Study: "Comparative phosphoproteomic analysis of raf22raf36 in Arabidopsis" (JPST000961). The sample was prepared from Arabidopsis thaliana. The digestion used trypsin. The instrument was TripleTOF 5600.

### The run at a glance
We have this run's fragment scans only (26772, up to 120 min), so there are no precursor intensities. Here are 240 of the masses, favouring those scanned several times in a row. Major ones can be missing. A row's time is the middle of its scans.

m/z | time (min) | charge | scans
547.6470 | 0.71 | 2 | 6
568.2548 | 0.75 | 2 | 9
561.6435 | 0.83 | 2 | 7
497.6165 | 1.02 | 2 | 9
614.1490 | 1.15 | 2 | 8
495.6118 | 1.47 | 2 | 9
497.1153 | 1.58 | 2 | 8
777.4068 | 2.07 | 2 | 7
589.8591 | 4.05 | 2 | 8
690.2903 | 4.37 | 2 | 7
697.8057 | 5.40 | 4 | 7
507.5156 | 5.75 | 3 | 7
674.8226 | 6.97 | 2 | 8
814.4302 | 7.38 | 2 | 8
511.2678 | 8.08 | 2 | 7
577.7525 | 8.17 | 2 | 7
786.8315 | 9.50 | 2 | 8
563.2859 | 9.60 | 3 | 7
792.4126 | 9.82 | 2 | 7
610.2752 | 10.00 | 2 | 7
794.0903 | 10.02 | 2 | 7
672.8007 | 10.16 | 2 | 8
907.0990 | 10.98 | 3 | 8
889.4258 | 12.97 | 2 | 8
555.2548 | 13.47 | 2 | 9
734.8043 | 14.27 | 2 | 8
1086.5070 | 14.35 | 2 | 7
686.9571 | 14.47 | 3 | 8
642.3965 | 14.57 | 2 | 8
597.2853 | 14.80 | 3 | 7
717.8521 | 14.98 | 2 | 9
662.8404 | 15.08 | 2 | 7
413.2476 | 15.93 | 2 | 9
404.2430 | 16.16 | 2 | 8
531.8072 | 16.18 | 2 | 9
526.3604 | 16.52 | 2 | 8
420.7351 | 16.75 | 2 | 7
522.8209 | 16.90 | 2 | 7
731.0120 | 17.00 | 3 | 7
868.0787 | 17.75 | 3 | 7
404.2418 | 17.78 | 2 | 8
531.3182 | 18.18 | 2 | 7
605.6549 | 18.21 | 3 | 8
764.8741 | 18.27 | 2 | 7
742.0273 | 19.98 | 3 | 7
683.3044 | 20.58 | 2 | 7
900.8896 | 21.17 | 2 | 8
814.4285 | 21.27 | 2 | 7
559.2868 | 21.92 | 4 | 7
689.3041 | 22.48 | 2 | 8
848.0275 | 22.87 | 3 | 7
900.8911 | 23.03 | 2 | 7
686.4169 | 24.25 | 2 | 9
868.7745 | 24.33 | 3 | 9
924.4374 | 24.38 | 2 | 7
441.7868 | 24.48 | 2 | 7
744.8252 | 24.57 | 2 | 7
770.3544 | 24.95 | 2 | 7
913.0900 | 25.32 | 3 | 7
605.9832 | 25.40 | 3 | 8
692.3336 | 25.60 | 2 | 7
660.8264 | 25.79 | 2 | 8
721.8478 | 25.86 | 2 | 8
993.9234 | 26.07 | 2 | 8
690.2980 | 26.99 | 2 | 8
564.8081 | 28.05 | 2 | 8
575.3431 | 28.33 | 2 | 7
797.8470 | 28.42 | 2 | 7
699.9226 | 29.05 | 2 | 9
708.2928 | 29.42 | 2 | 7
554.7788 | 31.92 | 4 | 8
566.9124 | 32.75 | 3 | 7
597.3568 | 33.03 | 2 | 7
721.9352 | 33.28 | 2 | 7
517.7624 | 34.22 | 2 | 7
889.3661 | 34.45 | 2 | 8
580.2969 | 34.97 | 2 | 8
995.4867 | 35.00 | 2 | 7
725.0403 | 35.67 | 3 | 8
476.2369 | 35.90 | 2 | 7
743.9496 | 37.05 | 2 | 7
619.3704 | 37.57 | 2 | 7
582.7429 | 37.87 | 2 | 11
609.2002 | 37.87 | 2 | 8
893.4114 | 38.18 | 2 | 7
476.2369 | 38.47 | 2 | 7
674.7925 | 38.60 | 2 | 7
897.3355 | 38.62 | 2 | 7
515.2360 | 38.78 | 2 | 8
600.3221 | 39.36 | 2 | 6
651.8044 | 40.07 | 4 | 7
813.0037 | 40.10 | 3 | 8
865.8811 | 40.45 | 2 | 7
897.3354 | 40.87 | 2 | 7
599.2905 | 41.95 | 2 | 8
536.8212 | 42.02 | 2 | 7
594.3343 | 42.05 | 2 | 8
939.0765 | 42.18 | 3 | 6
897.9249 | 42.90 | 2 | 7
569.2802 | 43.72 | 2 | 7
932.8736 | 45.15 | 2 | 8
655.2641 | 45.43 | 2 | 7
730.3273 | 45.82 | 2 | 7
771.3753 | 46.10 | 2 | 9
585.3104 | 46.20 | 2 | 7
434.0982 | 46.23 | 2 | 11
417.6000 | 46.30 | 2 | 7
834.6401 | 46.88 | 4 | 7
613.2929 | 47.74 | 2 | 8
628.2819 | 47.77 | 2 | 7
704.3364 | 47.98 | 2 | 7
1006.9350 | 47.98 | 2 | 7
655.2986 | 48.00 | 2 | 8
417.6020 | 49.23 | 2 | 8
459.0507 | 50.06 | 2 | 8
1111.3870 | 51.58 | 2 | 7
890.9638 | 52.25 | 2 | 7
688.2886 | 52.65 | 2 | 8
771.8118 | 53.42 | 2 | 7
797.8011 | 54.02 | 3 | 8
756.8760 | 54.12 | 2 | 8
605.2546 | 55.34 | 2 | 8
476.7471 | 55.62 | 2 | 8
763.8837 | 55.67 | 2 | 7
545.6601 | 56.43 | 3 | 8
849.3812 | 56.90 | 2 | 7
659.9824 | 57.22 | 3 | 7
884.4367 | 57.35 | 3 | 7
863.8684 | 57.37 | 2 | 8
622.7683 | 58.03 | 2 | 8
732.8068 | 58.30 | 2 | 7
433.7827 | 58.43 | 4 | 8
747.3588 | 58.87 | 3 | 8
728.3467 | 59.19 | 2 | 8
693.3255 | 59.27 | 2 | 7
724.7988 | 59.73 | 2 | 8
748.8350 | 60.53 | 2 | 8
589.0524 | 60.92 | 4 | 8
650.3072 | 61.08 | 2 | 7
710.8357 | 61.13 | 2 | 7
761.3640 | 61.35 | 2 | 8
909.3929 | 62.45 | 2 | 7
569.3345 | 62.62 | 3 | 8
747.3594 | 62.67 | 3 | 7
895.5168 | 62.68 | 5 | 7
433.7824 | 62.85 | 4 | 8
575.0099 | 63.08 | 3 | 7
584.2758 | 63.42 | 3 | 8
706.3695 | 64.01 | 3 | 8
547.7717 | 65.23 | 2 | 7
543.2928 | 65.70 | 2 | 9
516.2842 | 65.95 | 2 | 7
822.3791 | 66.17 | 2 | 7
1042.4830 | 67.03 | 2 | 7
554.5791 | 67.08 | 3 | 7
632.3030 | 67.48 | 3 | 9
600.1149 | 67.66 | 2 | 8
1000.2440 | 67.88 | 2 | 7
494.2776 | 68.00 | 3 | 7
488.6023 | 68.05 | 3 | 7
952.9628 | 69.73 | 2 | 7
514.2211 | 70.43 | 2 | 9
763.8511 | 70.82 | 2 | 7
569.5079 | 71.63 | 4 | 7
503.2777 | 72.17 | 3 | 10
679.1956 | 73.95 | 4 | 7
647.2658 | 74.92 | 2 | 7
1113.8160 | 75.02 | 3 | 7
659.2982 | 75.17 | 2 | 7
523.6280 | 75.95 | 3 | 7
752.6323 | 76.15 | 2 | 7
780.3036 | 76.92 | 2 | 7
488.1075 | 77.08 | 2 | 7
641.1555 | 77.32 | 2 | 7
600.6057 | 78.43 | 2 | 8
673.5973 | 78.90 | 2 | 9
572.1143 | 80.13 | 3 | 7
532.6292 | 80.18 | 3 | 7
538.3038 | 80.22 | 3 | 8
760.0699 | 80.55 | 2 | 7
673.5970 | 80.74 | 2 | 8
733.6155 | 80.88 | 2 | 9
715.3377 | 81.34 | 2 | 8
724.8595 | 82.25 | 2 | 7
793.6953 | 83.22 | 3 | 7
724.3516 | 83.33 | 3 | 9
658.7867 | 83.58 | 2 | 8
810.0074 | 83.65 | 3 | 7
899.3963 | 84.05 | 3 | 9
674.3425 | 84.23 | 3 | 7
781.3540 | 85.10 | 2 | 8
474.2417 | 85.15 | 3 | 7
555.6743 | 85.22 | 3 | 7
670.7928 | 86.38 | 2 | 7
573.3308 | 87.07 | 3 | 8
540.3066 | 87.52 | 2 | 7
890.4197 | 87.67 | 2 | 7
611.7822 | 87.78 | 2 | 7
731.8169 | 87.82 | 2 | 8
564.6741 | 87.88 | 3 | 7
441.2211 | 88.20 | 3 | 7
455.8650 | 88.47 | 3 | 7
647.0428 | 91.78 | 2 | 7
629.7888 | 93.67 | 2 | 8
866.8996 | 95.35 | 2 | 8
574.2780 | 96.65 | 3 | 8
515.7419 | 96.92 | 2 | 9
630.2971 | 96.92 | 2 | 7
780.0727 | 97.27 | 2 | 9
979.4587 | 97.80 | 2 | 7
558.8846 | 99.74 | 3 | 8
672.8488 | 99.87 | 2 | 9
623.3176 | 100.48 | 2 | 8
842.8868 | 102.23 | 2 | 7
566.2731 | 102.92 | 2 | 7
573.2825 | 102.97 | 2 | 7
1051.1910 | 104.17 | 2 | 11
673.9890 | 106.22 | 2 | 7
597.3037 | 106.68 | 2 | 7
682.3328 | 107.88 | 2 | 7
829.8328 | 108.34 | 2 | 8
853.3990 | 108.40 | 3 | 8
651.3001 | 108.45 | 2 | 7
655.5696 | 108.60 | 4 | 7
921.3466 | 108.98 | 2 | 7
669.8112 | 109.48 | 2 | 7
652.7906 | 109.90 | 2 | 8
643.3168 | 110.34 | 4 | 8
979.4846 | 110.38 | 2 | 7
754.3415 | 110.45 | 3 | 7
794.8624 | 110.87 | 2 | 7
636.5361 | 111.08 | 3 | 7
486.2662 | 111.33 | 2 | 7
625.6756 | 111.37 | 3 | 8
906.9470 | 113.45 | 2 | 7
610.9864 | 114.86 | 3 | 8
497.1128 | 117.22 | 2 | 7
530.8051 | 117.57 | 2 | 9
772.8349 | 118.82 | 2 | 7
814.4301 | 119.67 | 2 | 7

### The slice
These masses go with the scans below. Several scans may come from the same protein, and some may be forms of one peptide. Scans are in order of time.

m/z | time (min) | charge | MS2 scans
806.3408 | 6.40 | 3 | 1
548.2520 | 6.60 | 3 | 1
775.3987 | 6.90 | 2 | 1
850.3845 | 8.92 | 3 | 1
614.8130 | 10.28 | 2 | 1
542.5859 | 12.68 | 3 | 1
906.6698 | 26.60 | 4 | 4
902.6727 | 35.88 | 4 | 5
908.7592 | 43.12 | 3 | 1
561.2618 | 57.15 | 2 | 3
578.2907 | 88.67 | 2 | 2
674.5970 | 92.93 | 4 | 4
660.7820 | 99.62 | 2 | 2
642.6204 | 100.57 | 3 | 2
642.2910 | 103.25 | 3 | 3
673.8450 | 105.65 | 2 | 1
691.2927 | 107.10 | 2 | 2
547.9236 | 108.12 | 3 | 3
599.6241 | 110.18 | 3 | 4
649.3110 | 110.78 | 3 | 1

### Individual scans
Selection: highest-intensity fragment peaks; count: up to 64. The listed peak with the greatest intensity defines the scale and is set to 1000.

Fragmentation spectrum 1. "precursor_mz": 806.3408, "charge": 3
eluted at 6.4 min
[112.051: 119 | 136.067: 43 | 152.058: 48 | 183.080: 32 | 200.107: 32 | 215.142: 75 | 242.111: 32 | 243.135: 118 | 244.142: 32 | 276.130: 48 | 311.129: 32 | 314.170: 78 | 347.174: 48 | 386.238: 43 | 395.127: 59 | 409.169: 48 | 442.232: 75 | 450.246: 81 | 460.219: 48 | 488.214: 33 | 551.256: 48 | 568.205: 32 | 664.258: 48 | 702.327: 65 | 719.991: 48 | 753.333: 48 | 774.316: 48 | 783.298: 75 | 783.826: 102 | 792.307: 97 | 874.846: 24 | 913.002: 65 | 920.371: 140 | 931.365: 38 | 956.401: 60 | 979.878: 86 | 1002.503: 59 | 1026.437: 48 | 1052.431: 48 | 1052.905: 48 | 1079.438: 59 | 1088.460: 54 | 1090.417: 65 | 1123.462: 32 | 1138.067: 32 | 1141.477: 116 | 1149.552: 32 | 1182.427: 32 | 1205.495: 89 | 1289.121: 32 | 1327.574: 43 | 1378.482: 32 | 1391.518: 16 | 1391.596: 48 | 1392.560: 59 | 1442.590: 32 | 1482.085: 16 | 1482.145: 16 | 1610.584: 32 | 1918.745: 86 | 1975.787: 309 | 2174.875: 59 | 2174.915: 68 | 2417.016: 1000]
Assignment: LEAQGGNGGNQWDDGTDHDGVM(+15.99)K
Confidence: 90%
From: Jacalin-related lectin 5 (JAL5, Q9ZU23)
Fragment ions:
- 215.142: a(2)
- 243.135: b(2)
- 314.170: b(3)
- 386.238: y(4)-CH4SO
- 442.232: b(4)
- 450.246: y(4)
- 488.214: y(9)^2
- 702.327: y(6)
- 931.365: y(17)^2
- 979.878: y(19)-NH3^2
- 1052.431: y(20)^2
- 1079.438: y(21)-NH3^2
- 1141.477: y(11)-CH4SO
- 1205.495: y(11)
- 1327.574: b(13)
- 1442.590: b(14)
- 1918.745: y(18)
- 1975.787: y(19)
- 2174.875: y(21)
- 2417.016: prec

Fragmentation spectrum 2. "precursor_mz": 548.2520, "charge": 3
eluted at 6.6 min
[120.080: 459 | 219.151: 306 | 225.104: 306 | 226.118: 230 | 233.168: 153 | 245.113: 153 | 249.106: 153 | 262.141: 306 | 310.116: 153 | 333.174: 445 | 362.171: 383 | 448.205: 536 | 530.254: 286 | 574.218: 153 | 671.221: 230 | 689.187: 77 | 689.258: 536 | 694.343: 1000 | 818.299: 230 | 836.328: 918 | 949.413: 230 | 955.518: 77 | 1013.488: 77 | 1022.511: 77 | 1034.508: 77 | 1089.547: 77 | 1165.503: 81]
Assignment: N(+0.98)HGTYDFIFVDADK
Confidence: 95%
From: Caffeoyl-CoA O-methyltransferase 1 (CCOAOMT1, O49499)
Fragment ions:
- 120.080: F immonium
- 245.113: y(2)-NH3
- 262.141: y(2)
- 310.116: b(3)
- 333.174: y(3)
- 362.171: int FVD
- 448.205: y(4)
- 530.254: y(5)-NH3
- 574.218: b(5)
- 689.258: b(6)
- 694.343: y(6)
- 818.299: b(7)-H2O
- 836.328: b(7)
- 949.413: b(8)

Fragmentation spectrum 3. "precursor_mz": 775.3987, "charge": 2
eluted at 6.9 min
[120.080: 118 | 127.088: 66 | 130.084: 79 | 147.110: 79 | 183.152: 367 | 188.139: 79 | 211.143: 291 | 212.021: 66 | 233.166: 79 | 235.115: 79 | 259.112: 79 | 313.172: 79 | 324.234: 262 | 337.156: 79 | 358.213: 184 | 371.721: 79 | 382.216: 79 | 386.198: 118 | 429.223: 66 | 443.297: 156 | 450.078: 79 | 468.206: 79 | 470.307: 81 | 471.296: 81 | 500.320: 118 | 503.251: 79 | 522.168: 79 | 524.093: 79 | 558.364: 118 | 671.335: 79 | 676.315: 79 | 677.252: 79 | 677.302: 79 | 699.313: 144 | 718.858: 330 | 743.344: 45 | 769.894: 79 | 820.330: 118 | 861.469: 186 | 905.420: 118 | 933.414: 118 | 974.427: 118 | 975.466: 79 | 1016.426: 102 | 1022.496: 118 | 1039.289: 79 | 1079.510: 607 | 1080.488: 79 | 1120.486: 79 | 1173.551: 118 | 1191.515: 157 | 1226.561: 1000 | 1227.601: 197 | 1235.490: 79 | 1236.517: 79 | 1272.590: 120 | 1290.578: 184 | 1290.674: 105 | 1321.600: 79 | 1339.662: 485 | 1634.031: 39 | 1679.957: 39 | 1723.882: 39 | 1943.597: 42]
Assignment: unassigned

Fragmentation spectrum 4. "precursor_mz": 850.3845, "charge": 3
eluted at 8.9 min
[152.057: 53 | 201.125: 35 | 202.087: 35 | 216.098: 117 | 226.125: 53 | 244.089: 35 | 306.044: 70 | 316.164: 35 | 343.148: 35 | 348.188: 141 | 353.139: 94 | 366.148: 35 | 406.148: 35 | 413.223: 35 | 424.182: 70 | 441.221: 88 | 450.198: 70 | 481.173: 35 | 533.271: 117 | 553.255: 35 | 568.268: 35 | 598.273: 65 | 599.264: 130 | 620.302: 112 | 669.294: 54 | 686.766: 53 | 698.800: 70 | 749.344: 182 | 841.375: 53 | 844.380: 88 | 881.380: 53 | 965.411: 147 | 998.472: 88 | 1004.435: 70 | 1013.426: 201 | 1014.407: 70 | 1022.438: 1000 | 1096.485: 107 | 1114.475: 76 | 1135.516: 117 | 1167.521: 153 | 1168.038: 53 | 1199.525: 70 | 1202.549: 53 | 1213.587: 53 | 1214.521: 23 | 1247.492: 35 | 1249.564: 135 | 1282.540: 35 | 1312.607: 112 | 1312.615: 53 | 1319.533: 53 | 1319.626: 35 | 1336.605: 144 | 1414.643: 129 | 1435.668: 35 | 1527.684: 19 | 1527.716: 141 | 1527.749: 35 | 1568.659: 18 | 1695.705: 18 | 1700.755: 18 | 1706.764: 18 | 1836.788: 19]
Assignment: TNPGASAGGNGETVSNIGDTESNAGGSK
Confidence: 90%
From: Jacalin-related lectin 5 (JAL5, Q9ZU23)
Fragment ions:
- 201.125: int TV
- 216.098: b(2)
- 348.188: y(4)
- 353.139: b(4)-NH3
- 424.182: b(5)-NH3
- 533.271: y(6)
- 568.268: y(12)^2
- 620.302: y(7)
- 749.344: y(8)
- 844.380: prec-H2O^3
- 965.411: y(10)
- 1004.435: y(11)-H2O
- 1013.426: b(12)
- 1022.438: y(11)
- 1096.485: b(13)-H2O
- 1114.475: b(13)
- 1135.516: y(12)
- 1167.521: y(26)^2
- 1249.564: y(13)
- 1336.605: y(14)
- 1414.643: b(16)
- 1435.668: y(15)
- 1527.716: b(17)
- 1836.788: y(19)

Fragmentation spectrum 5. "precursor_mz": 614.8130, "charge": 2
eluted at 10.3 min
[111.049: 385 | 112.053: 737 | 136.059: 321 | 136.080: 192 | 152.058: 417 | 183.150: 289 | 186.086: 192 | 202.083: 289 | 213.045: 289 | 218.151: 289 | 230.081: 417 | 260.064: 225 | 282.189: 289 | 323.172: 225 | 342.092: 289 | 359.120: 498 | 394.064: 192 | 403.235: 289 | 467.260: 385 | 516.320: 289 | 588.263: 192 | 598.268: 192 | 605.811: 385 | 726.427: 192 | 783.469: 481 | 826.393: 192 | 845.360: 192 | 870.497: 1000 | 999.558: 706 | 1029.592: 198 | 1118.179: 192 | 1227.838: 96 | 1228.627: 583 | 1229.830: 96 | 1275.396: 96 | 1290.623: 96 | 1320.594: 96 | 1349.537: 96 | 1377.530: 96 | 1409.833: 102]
Assignment: NDESGIPIANAK
Confidence: 99%
From: Carotene epsilon-monooxygenase, chloroplastic (CYP97C1, Q6TBX7)
Fragment ions:
- 186.086: int AN
- 202.083: a(2)
- 218.151: y(2)
- 230.081: b(2)
- 342.092: b(3)-NH3
- 359.120: b(3)
- 403.235: y(4)
- 467.260: int PIANA
- 516.320: y(5)
- 605.811: prec-H2O^2
- 783.469: y(8)
- 826.393: b(8)
- 870.497: y(9)
- 999.558: y(10)
- 1228.627: prec

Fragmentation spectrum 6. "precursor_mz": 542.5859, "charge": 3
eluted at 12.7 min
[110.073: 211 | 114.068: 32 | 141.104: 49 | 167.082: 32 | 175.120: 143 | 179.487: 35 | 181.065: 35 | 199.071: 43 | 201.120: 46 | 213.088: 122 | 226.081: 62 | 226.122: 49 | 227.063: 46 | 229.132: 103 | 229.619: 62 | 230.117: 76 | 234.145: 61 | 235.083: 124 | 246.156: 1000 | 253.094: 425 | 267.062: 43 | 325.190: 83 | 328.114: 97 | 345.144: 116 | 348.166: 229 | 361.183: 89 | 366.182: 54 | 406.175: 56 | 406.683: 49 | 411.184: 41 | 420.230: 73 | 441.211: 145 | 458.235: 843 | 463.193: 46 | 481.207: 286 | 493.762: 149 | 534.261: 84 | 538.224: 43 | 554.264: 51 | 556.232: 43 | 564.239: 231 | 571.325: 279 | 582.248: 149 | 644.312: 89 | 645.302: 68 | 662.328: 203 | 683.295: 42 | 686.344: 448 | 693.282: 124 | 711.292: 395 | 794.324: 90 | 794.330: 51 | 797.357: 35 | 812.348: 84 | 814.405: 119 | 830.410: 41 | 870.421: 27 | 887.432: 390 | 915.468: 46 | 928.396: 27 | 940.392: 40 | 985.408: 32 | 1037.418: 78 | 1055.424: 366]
Assignment: HDIDTETQDIPDAR
Confidence: 99%
From: Probable ATP synthase 24 kDa subunit, mitochondrial (At2g21870, Q9SJ12)
Fragment ions:
- 110.073: H immonium
- 175.120: y(1)
- 213.088: int PD
- 229.132: y(2)-NH3
- 229.619: y(4)^2
- 235.083: b(2)-H2O
- 246.156: y(2)
- 253.094: b(2)
- 348.166: b(3)-H2O
- 361.183: y(3)
- 366.182: b(3)
- 406.683: b(7)^2
- 441.211: y(4)-NH3
- 458.235: y(4)
- 463.193: b(4)-H2O
- 481.207: b(4)
- 564.239: b(5)-H2O
- 571.325: y(5)
- 582.248: b(5)
- 683.295: a(6)
- 686.344: y(6)
- 693.282: b(6)-H2O
- 711.292: b(6)
- 794.330: b(7)-H2O
- 812.348: b(7)
- 814.405: y(7)
- 915.468: y(8)
- 940.392: b(8)
- 1037.418: b(9)-H2O
- 1055.424: b(9)

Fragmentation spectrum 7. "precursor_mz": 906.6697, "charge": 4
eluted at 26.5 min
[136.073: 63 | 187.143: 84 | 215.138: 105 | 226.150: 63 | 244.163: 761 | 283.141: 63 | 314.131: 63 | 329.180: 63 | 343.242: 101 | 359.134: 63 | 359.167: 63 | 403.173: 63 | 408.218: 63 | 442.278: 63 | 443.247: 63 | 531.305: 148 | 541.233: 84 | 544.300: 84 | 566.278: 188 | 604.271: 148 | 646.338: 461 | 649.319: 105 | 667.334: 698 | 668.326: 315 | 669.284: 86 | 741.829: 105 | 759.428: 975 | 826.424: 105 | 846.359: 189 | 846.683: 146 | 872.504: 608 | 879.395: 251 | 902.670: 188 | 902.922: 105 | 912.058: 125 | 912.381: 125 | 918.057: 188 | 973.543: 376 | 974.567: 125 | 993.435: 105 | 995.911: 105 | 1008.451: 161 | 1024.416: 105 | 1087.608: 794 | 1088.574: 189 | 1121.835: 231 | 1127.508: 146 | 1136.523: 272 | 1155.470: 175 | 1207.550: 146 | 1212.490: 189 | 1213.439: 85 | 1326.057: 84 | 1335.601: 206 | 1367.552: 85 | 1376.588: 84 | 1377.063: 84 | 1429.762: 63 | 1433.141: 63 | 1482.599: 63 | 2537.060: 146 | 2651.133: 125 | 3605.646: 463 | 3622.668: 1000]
Assignment: RHNSATPDEQAQM(+15.99)ANYC(+57.02)GFDNLNTLIDSTVPK
Confidence: 99%
From: Glycine dehydrogenase (decarboxylating) 2, mitochondrial (GLDP2, O80988)
Fragment ions:
- 187.143: int TL-CO
- 215.138: int TL
- 244.163: y(2)
- 329.180: int LNT
- 408.218: b(3)
- 443.247: int TLID
- 531.305: y(5)
- 544.300: y(10)^2
- 566.278: b(5)
- 604.271: b(11)^2
- 646.338: y(6)
- 649.319: b(6)-H2O
- 667.334: b(6)
- 669.284: int PDEQAQ
- 741.829: b(13)^2
- 759.428: y(7)
- 846.359: b(22)^3
- 872.504: y(8)
- 879.395: b(8)
- 918.057: b(24)^3
- 973.543: y(9)
- 993.435: b(26)^3
- 995.911: b(17)^2
- 1008.451: b(9)
- 1024.416: b(18)^2
- 1087.608: y(10)
- 1127.508: b(30)^3
- 1136.523: b(10)
- 1155.470: b(20)^2
- 1207.550: b(11)
- 1212.490: b(21)^2
- 1326.057: b(23)^2
- 1335.601: b(12)
- 1367.552: b(24)-H2O^2
- 1376.588: b(24)^2
- 1429.762: y(13)
- 1433.141: b(25)^2
- 2537.060: b(22)
- 2651.133: b(23)

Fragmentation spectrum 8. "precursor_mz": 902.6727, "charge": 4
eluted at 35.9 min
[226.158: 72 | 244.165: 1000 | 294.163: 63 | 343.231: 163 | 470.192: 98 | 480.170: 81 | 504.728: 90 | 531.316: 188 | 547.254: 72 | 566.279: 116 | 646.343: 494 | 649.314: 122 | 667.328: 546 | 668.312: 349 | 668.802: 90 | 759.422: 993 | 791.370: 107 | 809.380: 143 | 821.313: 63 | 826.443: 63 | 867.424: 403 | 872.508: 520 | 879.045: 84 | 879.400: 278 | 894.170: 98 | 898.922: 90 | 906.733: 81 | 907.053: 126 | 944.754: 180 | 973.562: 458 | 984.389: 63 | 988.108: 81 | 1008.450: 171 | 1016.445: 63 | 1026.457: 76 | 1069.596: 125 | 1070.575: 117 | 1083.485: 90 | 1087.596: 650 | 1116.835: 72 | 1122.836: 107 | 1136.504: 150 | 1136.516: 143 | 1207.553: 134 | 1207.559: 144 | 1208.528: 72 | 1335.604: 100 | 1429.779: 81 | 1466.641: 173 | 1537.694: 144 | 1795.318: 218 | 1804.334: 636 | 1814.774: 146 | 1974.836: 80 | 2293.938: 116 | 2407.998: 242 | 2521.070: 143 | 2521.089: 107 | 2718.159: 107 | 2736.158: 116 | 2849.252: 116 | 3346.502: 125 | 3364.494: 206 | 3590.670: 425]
Compared with scan 7, this peptide measures about 15.99 Da lighter. Recurring here: that scan's y(2), y(5), y(6), y(7), y(8), y(9), y(10) and y(13). Moved by the same mass, divided by the ion's charge: scan 7's b(22) to 2521.070, b(26)^3 to 988.108.
Assignment: RHNSATPDEQAQMANYC(+57.02)GFDNLNTLIDSTVPK
Confidence: 99%
From: Glycine dehydrogenase (decarboxylating) 2, mitochondrial (GLDP2, O80988)
Fragment ions:
- 244.165: y(2)
- 294.163: b(2)
- 343.231: y(3)
- 470.192: int PDEQ
- 504.728: b(9)^2
- 531.316: y(5)
- 566.279: b(5)
- 646.343: y(6)
- 649.314: b(6)-H2O
- 667.328: b(6)
- 668.312: b(12)^2
- 759.422: y(7)
- 872.508: y(8)
- 879.045: b(23)^3
- 879.400: b(8)
- 973.562: y(9)
- 988.108: b(26)^3
- 1008.450: b(9)
- 1026.457: b(27)^3
- 1069.596: y(10)-H2O
- 1070.575: y(10)-NH3
- 1087.596: y(10)
- 1136.504: b(10)
- 1207.553: b(11)
- 1335.604: b(12)
- 1429.779: y(13)
- 1466.641: b(13)
- 1537.694: b(14)
- 1804.334: prec^2
- 1814.774: b(16)
- 1974.836: b(17)
- 2293.938: b(20)
- 2407.998: b(21)
- 2521.070: b(22)
- 2718.159: b(24)-H2O
- 2736.158: b(24)
- 2849.252: b(25)
- 3346.502: b(30)-H2O
- 3364.494: b(30)

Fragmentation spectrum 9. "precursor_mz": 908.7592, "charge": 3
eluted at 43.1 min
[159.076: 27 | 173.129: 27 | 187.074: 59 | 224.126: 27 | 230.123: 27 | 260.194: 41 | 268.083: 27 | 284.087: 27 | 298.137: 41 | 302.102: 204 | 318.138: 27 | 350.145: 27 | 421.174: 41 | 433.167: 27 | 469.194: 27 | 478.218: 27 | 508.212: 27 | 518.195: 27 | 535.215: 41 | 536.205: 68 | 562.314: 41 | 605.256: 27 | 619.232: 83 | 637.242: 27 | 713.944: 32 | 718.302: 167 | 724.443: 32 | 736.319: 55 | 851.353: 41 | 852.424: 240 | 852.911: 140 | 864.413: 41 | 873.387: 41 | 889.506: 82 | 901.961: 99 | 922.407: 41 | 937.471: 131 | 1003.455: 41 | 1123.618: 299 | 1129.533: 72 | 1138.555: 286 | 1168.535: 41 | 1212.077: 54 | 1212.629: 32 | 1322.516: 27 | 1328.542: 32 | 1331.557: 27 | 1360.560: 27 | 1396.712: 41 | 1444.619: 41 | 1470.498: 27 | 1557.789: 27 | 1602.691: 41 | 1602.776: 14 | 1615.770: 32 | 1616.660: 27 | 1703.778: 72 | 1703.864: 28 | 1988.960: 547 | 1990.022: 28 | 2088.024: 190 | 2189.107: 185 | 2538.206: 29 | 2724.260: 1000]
Assignment: DADFSTVDAVFC(+57.02)C(+57.02)LPHGTTQEIIK
Confidence: 99%
From: Probable N-acetyl-gamma-glutamyl-phosphate reductase, chloroplastic (At2g19940, Q93Z70)
Fragment ions:
- 159.076: a(2)
- 187.074: b(2)
- 260.194: y(2)
- 284.087: b(3)-H2O
- 302.102: b(3)
- 421.174: int ADFS
- 478.218: int AVFC(+57.02)
- 518.195: b(5)-H2O
- 536.205: b(5)
- 562.314: y(10)^2
- 619.232: b(6)-H2O
- 637.242: b(6)
- 718.302: b(7)-H2O
- 736.319: b(7)
- 851.353: b(8)
- 852.424: y(14)^2
- 889.506: y(8)
- 901.961: y(15)^2
- 937.471: y(16)^2
- 1003.455: b(10)-H2O
- 1123.618: y(10)
- 1129.533: y(20)-H2O^2
- 1138.555: y(20)^2
- 1168.535: b(11)
- 1212.077: y(21)^2
- 1328.542: b(12)
- 1396.712: y(12)
- 1703.864: y(14)
- 1988.960: y(17)
- 2088.024: y(18)
- 2189.107: y(19)
- 2538.206: y(22)

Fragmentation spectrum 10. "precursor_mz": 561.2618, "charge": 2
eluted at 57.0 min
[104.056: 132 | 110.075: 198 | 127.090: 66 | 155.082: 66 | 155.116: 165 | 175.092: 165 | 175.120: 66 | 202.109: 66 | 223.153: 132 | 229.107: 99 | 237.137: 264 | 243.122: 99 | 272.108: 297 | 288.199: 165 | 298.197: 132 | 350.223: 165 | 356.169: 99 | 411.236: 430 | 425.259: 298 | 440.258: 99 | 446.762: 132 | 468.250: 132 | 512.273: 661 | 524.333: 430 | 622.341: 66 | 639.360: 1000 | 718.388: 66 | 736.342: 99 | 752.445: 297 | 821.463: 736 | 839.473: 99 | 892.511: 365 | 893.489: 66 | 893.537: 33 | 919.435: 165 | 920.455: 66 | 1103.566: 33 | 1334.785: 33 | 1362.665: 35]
Assignment: MAS(+79.97)IDVHLR
Confidence: 99%
From: Phosphoenolpyruvate carboxylase 1 (PPC1, Q9MAH0)
Fragment ions:
- 175.092: a(2)
- 175.120: y(1)
- 237.137: int VH
- 272.108: b(3)-H3PO4
- 411.236: y(7)-H3PO4^2
- 425.259: y(3)
- 512.273: prec-H3PO4^2
- 524.333: y(4)
- 639.360: y(5)
- 736.342: b(7)-H3PO4
- 752.445: y(6)
- 821.463: y(7)-H3PO4
- 892.511: y(8)-H3PO4
- 919.435: y(7)

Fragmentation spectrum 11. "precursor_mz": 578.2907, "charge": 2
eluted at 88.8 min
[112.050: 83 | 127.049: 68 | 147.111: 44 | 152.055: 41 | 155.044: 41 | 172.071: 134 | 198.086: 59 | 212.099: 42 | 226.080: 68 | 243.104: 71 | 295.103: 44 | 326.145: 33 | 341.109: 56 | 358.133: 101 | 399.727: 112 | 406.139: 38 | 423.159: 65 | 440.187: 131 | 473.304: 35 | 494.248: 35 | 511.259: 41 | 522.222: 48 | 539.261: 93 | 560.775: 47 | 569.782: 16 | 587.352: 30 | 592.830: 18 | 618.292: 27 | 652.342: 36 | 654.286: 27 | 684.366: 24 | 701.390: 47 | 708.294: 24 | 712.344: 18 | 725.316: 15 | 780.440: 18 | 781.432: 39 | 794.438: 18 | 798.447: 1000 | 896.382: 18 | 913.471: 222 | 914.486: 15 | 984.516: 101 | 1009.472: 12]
Assignment: GNADPNNNVLK
Confidence: 99%
From: Glycine dehydrogenase (decarboxylating) 2, mitochondrial (GLDP2, O80988)
Fragment ions:
- 147.111: y(1)
- 155.044: b(2)-NH3
- 172.071: b(2)
- 226.080: b(3)-NH3
- 243.104: b(3)
- 326.145: int PNN
- 341.109: b(4)-NH3
- 358.133: b(4)
- 399.727: y(7)^2
- 440.187: int PNNN
- 473.304: y(4)
- 569.782: prec-NH3^2
- 587.352: y(5)
- 652.342: int PNNNVL
- 684.366: y(6)-NH3
- 701.390: y(6)
- 781.432: y(7)-NH3
- 798.447: y(7)
- 896.382: b(9)
- 913.471: y(8)
- 984.516: y(9)
- 1009.472: b(10)

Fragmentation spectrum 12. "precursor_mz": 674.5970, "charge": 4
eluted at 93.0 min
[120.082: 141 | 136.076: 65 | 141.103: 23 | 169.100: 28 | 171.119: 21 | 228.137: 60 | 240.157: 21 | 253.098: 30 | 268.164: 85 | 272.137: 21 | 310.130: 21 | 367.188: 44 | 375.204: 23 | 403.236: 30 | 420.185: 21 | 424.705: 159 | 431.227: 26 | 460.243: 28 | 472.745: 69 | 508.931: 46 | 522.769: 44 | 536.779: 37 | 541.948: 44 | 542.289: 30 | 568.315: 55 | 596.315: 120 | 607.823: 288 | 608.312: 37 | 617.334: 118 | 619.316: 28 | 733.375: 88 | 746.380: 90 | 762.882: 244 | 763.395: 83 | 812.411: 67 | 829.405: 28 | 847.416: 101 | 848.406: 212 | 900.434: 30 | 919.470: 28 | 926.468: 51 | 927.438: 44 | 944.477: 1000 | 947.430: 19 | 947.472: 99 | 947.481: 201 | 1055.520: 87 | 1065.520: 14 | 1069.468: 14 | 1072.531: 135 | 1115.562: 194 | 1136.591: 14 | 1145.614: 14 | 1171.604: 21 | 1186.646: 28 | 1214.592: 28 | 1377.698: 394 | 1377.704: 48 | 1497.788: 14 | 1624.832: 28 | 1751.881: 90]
Assignment: DRQPVHDVPAVYFVQPTESNLQR
Confidence: 99%
From: SEC1 family transport protein SLY1 (SLY1, Q9SL48)
Fragment ions:
- 120.082: F immonium
- 136.076: Y immonium
- 228.137: int VQ
- 268.164: int VPA
- 272.137: b(2)
- 367.188: b(6)^2
- 375.204: int FVQ
- 424.705: b(7)^2
- 431.227: int PAVY
- 472.745: y(8)^2
- 508.931: b(13)^3
- 522.769: b(9)^2
- 536.779: y(9)^2
- 541.948: b(14)^3
- 596.315: b(5)
- 607.823: b(11)^2
- 617.334: y(5)
- 733.375: b(6)
- 746.380: y(6)
- 762.882: b(13)^2
- 812.411: b(14)^2
- 829.405: y(7)-H2O
- 847.416: y(7)
- 848.406: b(7)
- 919.470: a(8)
- 926.468: y(8)-H2O
- 927.438: y(8)-NH3
- 944.477: y(8)
- 947.472: b(8)
- 1055.520: y(9)-NH3
- 1072.531: y(9)
- 1115.562: b(10)
- 1171.604: y(10)
- 1377.698: b(12)
- 1751.881: b(15)

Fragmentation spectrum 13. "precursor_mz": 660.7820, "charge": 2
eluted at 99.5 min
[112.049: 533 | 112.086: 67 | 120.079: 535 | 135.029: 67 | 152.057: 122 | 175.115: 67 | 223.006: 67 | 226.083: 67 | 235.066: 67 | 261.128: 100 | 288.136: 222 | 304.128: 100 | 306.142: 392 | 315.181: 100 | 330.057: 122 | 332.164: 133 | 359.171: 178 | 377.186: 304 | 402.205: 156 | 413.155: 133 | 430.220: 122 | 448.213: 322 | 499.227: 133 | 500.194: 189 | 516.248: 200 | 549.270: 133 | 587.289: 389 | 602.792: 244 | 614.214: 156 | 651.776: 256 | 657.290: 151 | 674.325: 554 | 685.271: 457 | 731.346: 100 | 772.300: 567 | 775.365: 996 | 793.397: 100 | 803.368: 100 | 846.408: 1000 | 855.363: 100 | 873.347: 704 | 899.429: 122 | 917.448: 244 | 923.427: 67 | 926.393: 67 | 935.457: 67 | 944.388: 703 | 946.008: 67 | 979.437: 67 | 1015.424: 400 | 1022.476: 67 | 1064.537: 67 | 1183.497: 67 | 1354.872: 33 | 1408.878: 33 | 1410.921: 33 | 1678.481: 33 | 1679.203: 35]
Assignment: ASFAATSANSAS(+79.97)R
Confidence: 98%
From: SEC1 family transport protein SLY1 (SLY1, Q9SL48)
Fragment ions:
- 112.086: R-NH3 immonium
- 120.079: F immonium
- 175.115: y(1)
- 288.136: b(3)-H2O
- 306.142: b(3)
- 315.181: y(3)-H3PO4
- 359.171: b(4)-H2O
- 377.186: b(4)
- 402.205: y(4)-H3PO4
- 413.155: y(3)
- 448.213: b(5)
- 500.194: y(4)
- 516.248: y(5)-H3PO4
- 549.270: b(6)
- 587.289: y(6)-H3PO4
- 651.776: prec-H2O^2
- 674.325: y(7)-H3PO4
- 685.271: y(6)
- 772.300: y(7)
- 775.365: y(8)-H3PO4
- 803.368: b(9)-H2O
- 846.408: y(9)-H3PO4
- 873.347: y(8)
- 917.448: y(10)-H3PO4
- 944.388: y(9)
- 979.437: b(11)
- 1015.424: y(10)

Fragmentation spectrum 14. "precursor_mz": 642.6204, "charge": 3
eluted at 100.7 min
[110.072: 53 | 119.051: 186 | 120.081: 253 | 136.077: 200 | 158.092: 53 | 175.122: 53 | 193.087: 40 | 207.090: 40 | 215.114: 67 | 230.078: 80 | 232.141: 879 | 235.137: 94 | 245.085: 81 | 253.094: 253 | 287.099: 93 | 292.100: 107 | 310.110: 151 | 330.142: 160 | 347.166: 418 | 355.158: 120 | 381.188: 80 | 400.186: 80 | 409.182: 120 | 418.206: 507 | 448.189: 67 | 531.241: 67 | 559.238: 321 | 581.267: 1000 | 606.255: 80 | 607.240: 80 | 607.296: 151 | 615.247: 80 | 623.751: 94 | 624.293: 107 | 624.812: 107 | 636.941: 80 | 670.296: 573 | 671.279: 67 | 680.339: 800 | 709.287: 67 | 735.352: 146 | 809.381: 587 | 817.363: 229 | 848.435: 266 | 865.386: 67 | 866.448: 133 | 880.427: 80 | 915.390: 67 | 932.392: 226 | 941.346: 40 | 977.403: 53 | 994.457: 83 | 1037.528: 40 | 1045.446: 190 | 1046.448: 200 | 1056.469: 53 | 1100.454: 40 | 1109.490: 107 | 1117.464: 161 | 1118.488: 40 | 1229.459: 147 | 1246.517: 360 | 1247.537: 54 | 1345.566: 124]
Assignment: DHGVNFFDNAEVYAN(+0.98)GR
Confidence: 99%
From: Probable voltage-gated potassium channel subunit beta (KAB1, O23016)
Fragment ions:
- 110.072: H immonium
- 120.081: F immonium
- 136.077: Y immonium
- 158.092: y(1)-NH3
- 175.122: y(1)
- 215.114: y(2)-NH3
- 230.078: int DN
- 232.141: y(2)
- 253.094: b(2)
- 292.100: b(3)-H2O
- 310.110: b(3)
- 330.142: y(3)-NH3
- 347.166: y(3)
- 381.188: a(4)
- 400.186: b(7)-H2O^2
- 409.182: b(4)
- 418.206: y(4)
- 559.238: b(10)^2
- 581.267: y(5)
- 615.247: b(11)-NH3^2
- 623.751: b(11)^2
- 636.941: prec-NH3^3
- 670.296: b(6)
- 680.339: y(6)
- 809.381: y(7)
- 817.363: b(7)
- 880.427: y(8)
- 932.392: b(8)
- 994.457: y(9)
- 1046.448: b(9)
- 1100.454: b(10)-NH3
- 1109.490: y(10)
- 1117.464: b(10)
- 1246.517: b(11)
- 1345.566: b(12)

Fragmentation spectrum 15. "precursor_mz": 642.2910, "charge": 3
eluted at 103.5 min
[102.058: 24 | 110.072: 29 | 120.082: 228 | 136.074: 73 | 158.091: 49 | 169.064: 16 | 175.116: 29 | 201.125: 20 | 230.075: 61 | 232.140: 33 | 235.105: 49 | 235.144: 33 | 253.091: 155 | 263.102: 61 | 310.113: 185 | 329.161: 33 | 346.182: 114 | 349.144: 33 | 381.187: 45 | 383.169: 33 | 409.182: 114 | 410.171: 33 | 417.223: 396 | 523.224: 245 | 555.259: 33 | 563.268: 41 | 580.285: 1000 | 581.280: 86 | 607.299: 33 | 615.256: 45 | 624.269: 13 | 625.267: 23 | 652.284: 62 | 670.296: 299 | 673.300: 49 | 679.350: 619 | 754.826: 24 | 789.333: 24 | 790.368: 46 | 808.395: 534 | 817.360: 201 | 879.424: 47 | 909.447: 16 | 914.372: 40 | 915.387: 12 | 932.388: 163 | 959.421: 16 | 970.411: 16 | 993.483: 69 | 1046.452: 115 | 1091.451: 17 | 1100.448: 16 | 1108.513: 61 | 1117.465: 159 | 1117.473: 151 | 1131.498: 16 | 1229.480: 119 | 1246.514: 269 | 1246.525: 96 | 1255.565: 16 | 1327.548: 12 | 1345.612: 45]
Compared with scan 14, this peptide measures about 0.99 Da lighter. The peaks in common include that scan's b(6), b(7), b(8), b(9), b(10), b(11), y(1) and y(2). Shifted by that mass: scan 14's y(3) to 346.182, y(4) to 417.223, y(5) to 580.285, y(6) to 679.350, y(7) to 808.395.
Assignment: DHGVNFFDNAEVYANGR
Confidence: 99%
From: Probable voltage-gated potassium channel subunit beta (KAB1, O23016)
Fragment ions:
- 110.072: H immonium
- 120.082: F immonium
- 136.074: Y immonium
- 158.091: y(1)-NH3
- 175.116: y(1)
- 230.075: int DN
- 232.140: y(2)
- 235.105: int YA
- 253.091: b(2)
- 263.102: int FD
- 310.113: b(3)
- 329.161: y(3)-NH3
- 346.182: y(3)
- 381.187: a(4)
- 409.182: b(4)
- 410.171: int FFD
- 417.223: y(4)
- 523.224: b(5)
- 563.268: y(5)-NH3
- 580.285: y(5)
- 615.256: b(11)-NH3^2
- 652.284: b(6)-H2O
- 670.296: b(6)
- 673.300: b(12)^2
- 679.350: y(6)
- 754.826: b(13)^2
- 808.395: y(7)
- 817.360: b(7)
- 879.424: y(8)
- 914.372: b(8)-H2O
- 932.388: b(8)
- 993.483: y(9)
- 1046.452: b(9)
- 1100.448: b(10)-NH3
- 1108.513: y(10)
- 1117.473: b(10)
- 1229.480: b(11)-NH3
- 1246.514: b(11)
- 1255.565: y(11)
- 1327.548: b(12)-H2O

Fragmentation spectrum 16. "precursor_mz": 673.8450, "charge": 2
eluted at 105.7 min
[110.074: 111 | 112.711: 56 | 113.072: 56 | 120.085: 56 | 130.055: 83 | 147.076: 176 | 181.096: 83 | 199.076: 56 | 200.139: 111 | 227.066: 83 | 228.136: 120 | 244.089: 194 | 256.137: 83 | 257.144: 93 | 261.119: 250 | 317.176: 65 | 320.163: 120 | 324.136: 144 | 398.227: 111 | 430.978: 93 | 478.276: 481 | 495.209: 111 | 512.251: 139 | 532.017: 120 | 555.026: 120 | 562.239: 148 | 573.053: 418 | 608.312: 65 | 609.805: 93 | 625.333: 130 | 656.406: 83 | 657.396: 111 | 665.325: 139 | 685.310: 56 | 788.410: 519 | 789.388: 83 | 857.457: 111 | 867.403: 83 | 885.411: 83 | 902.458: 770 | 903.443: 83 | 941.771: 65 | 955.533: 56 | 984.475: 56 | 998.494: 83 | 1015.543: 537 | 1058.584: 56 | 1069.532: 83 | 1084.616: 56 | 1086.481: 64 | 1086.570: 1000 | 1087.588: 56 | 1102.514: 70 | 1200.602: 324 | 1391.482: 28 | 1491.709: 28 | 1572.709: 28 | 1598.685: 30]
Assignment: NIIHFYNLANQ
Confidence: 99%
From: V-type proton ATPase catalytic subunit A (VHA-A, O23654)
Fragment ions:
- 110.074: H immonium
- 147.076: y(1)
- 200.139: a(2)
- 228.136: b(2)
- 244.089: y(2)-NH3
- 261.119: y(2)
- 478.276: b(4)
- 562.239: int HFYN
- 608.312: b(5)-NH3
- 625.333: b(5)
- 665.325: prec-NH3^2
- 788.410: b(6)
- 885.411: b(7)-NH3
- 902.458: b(7)
- 998.494: b(8)-NH3
- 1015.543: b(8)
- 1058.584: a(9)
- 1069.532: b(9)-NH3
- 1086.570: b(9)
- 1102.514: y(9)-NH3
- 1200.602: b(10)

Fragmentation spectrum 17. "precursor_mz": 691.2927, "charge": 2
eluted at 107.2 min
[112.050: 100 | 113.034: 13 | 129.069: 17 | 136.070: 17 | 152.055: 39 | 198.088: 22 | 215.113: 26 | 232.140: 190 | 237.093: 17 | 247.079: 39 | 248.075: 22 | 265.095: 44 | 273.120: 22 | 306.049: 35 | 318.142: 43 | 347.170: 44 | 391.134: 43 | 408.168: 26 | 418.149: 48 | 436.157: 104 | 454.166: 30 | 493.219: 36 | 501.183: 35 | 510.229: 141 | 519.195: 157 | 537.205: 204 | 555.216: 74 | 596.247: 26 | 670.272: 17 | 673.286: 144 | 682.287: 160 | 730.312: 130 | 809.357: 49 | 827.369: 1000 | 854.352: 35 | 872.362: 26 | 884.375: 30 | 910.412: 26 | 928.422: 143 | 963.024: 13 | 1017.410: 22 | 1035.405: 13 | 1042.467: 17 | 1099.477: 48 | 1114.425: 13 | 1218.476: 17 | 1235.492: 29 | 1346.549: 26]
Assignment: EH(+15.99)GNTPGYYDGR
Confidence: 75%
Alternatives: something else, 25%
From: Ribulose bisphosphate carboxylase small subunit 2B, chloroplastic (RBCS-2B, P10797) (or a close relative), if the peptide is right
Fragment ions:
- 215.113: y(2)-NH3
- 232.140: y(2)
- 265.095: b(2)-H2O
- 273.120: int GNT
- 318.142: int PGY
- 347.170: y(3)
- 436.157: b(4)-H2O
- 454.166: b(4)
- 510.229: y(4)
- 537.205: b(5)-H2O
- 555.216: b(5)
- 673.286: y(5)
- 682.287: prec-H2O^2
- 730.312: y(6)
- 809.357: y(7)-H2O
- 827.369: y(7)
- 854.352: b(8)-H2O
- 872.362: b(8)
- 910.412: y(8)-H2O
- 928.422: y(8)
- 1017.410: b(9)-H2O
- 1035.405: b(9)
- 1042.467: y(9)
- 1099.477: y(10)
- 1235.492: y(11)-NH3

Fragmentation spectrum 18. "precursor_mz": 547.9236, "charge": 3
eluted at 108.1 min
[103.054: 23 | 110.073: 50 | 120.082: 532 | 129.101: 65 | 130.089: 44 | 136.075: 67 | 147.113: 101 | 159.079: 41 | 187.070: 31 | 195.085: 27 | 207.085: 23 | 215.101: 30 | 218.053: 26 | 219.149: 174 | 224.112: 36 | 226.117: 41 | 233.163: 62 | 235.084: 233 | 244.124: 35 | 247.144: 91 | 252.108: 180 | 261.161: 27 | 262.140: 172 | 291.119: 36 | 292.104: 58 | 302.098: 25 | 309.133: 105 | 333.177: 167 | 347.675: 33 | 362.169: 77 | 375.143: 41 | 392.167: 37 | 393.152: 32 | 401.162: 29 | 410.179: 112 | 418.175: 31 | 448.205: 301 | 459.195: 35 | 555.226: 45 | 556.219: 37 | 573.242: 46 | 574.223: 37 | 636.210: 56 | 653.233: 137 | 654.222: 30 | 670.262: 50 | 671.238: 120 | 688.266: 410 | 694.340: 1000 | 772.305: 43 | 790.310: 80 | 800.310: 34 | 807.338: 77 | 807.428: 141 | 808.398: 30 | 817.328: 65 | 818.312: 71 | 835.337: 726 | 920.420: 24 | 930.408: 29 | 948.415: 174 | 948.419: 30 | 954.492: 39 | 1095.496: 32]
Compared with scan 2, this peptide measures about 0.99 Da lighter. Recurring here: that scan's y(2), y(3), y(4) and y(6). Shifted by that mass: scan 2's b(3) to 309.133, b(5) to 573.242, b(6) to 688.266, b(7) to 835.337, b(8) to 948.419.
Assignment: NHGTYDFIFVDADK
Confidence: 99%
From: Caffeoyl-CoA O-methyltransferase 1 (CCOAOMT1, O49499)
Fragment ions:
- 110.073: H immonium
- 120.082: F immonium
- 129.101: y(1)-H2O
- 136.075: Y immonium
- 147.113: y(1)
- 187.070: int DA
- 215.101: int VD
- 219.149: int FV-CO
- 224.112: a(2)
- 233.163: int FI-CO
- 235.084: b(2)-NH3
- 247.144: int FV
- 252.108: b(2)
- 261.161: int FI
- 262.140: y(2)
- 291.119: b(3)-H2O
- 292.104: b(3)-NH3
- 302.098: int DAD
- 309.133: b(3)
- 333.177: y(3)
- 347.675: y(6)^2
- 362.169: int FVD
- 392.167: b(4)-H2O
- 393.152: b(4)-NH3
- 410.179: b(4)
- 418.175: b(7)^2
- 448.205: y(4)
- 555.226: b(5)-H2O
- 556.219: b(5)-NH3
- 573.242: b(5)
- 670.262: b(6)-H2O
- 671.238: b(6)-NH3
- 688.266: b(6)
- 694.340: y(6)
- 807.338: a(7)
- 807.428: y(7)
- 817.328: b(7)-H2O
- 818.312: b(7)-NH3
- 835.337: b(7)
- 920.420: a(8)
- 930.408: b(8)-H2O
- 948.419: b(8)
- 954.492: y(8)
- 1095.496: b(9)

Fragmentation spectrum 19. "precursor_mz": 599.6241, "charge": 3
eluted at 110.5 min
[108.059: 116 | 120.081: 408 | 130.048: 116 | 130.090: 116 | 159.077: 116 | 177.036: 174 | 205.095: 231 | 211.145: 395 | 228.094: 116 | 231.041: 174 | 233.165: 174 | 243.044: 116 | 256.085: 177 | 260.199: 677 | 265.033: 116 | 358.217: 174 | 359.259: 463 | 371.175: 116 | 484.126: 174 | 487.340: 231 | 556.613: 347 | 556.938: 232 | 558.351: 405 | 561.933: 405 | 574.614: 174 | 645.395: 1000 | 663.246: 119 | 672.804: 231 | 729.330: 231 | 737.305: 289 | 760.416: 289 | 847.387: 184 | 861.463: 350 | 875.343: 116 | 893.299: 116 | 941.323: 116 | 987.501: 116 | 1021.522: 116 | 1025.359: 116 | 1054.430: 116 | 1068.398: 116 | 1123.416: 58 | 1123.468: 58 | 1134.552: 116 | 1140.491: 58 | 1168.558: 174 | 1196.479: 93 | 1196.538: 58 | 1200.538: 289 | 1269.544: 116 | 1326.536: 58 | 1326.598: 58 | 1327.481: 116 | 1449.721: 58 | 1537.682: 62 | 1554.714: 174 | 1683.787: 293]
Assignment: LPLFGC(+305.07)TDSAQVLK
Confidence: 90%
From: Ribulose bisphosphate carboxylase small subunit 2B, chloroplastic (RBCS-2B, P10797) (or a close relative)
Fragment ions:
- 120.081: F immonium
- 211.145: b(2)
- 260.199: y(2)
- 359.259: y(3)
- 558.351: y(5)
- 561.933: y(13)^3
- 645.395: y(6)
- 760.416: y(7)
- 861.463: y(8)
- 1269.544: y(9)
- 1537.682: b(12)
- 1683.787: y(13)

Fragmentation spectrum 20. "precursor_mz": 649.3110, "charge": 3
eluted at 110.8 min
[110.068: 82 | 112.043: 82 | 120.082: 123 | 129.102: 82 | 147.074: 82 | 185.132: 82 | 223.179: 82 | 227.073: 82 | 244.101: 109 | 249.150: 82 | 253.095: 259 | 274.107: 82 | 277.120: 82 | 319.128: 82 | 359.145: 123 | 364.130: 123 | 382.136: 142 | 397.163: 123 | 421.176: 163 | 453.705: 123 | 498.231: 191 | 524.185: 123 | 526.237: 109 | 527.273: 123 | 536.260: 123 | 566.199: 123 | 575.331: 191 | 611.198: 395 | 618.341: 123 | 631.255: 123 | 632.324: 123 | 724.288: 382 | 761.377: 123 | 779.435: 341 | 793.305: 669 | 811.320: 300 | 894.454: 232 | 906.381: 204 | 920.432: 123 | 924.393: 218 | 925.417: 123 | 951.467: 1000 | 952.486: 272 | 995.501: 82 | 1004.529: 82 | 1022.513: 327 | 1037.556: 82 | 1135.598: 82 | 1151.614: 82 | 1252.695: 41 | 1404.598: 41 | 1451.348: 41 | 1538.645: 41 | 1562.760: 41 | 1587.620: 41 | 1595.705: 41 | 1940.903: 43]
Assignment: DHEDNLSLAGDGFDTVIK
Confidence: 99%
From: Peroxidase 51 (PER51, Q9SZE7)
Fragment ions:
- 110.068: H immonium
- 120.082: F immonium
- 129.102: y(1)-H2O
- 253.095: b(2)
- 364.130: b(3)-H2O
- 382.136: b(3)
- 397.163: b(7)-H2O^2
- 453.705: b(8)-H2O^2
- 498.231: b(9)^2
- 575.331: y(5)
- 611.198: b(5)
- 724.288: b(6)
- 779.435: y(7)
- 793.305: b(7)-H2O
- 811.320: b(7)
- 894.454: y(8)
- 906.381: b(8)-H2O
- 924.393: b(8)
- 951.467: y(9)
- 1022.513: y(10)
- 1135.598: y(11)

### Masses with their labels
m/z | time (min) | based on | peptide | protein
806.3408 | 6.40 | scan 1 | LEAQGGNGGNQWDDGTDHDGVM(+15.99)K | JAL5
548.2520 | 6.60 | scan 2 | N(+0.98)HGTYDFIFVDADK | CCOAOMT1
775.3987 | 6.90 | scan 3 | no label | -
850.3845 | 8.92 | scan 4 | TNPGASAGGNGETVSNIGDTESNAGGSK | JAL5
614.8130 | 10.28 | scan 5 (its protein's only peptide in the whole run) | NDESGIPIANAK | CYP97C1 (rests on one peptide)
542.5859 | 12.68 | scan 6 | HDIDTETQDIPDAR | At2g21870
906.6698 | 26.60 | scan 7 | RHNSATPDEQAQM(+15.99)ANYC(+57.02)GFDNLNTLIDSTVPK | GLDP2
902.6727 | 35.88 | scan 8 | RHNSATPDEQAQMANYC(+57.02)GFDNLNTLIDSTVPK | GLDP2
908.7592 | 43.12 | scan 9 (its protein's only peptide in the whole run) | DADFSTVDAVFC(+57.02)C(+57.02)LPHGTTQEIIK | At2g19940 (rests on one peptide)
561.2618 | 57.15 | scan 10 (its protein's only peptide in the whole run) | MAS(+79.97)IDVHLR | PPC1 (rests on one peptide)
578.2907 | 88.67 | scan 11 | GNADPNNNVLK | GLDP2
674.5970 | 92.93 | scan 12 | DRQPVHDVPAVYFVQPTESNLQR | SLY1
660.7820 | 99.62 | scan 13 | ASFAATSANSAS(+79.97)R | SLY1
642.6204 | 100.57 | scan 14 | DHGVNFFDNAEVYAN(+0.98)GR | KAB1
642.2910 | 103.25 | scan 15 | DHGVNFFDNAEVYANGR | KAB1
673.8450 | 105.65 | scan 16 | NIIHFYNLANQ | VHA-A
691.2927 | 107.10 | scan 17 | EH(+15.99)GNTPGYYDGR (uncertain) | RBCS-2B (or a close relative), if the peptide is right
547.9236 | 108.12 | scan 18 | NHGTYDFIFVDADK | CCOAOMT1
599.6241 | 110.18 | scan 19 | LPLFGC(+305.07)TDSAQVLK | RBCS-2B (or a close relative)
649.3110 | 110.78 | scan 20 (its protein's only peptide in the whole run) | DHEDNLSLAGDGFDTVIK | PER51 (rests on one peptide)

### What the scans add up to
- Scans 1 and 4: 2 peptides of Jacalin-related lectin 5 (JAL5, Q9ZU23). These scans cover residues 264-291 and 433-455 of its 730 residues.
- Scans 7, 8 and 11: 2 peptides of Glycine dehydrogenase (decarboxylating) 2, mitochondrial (GLDP2, O80988). These scans cover residues 87-118 and 965-975 of its 1044 residues.
- Scans 12 and 13: 2 peptides of SEC1 family transport protein SLY1 (SLY1, Q9SL48). These scans cover residues 70-92 and 469-481 of its 627 residues.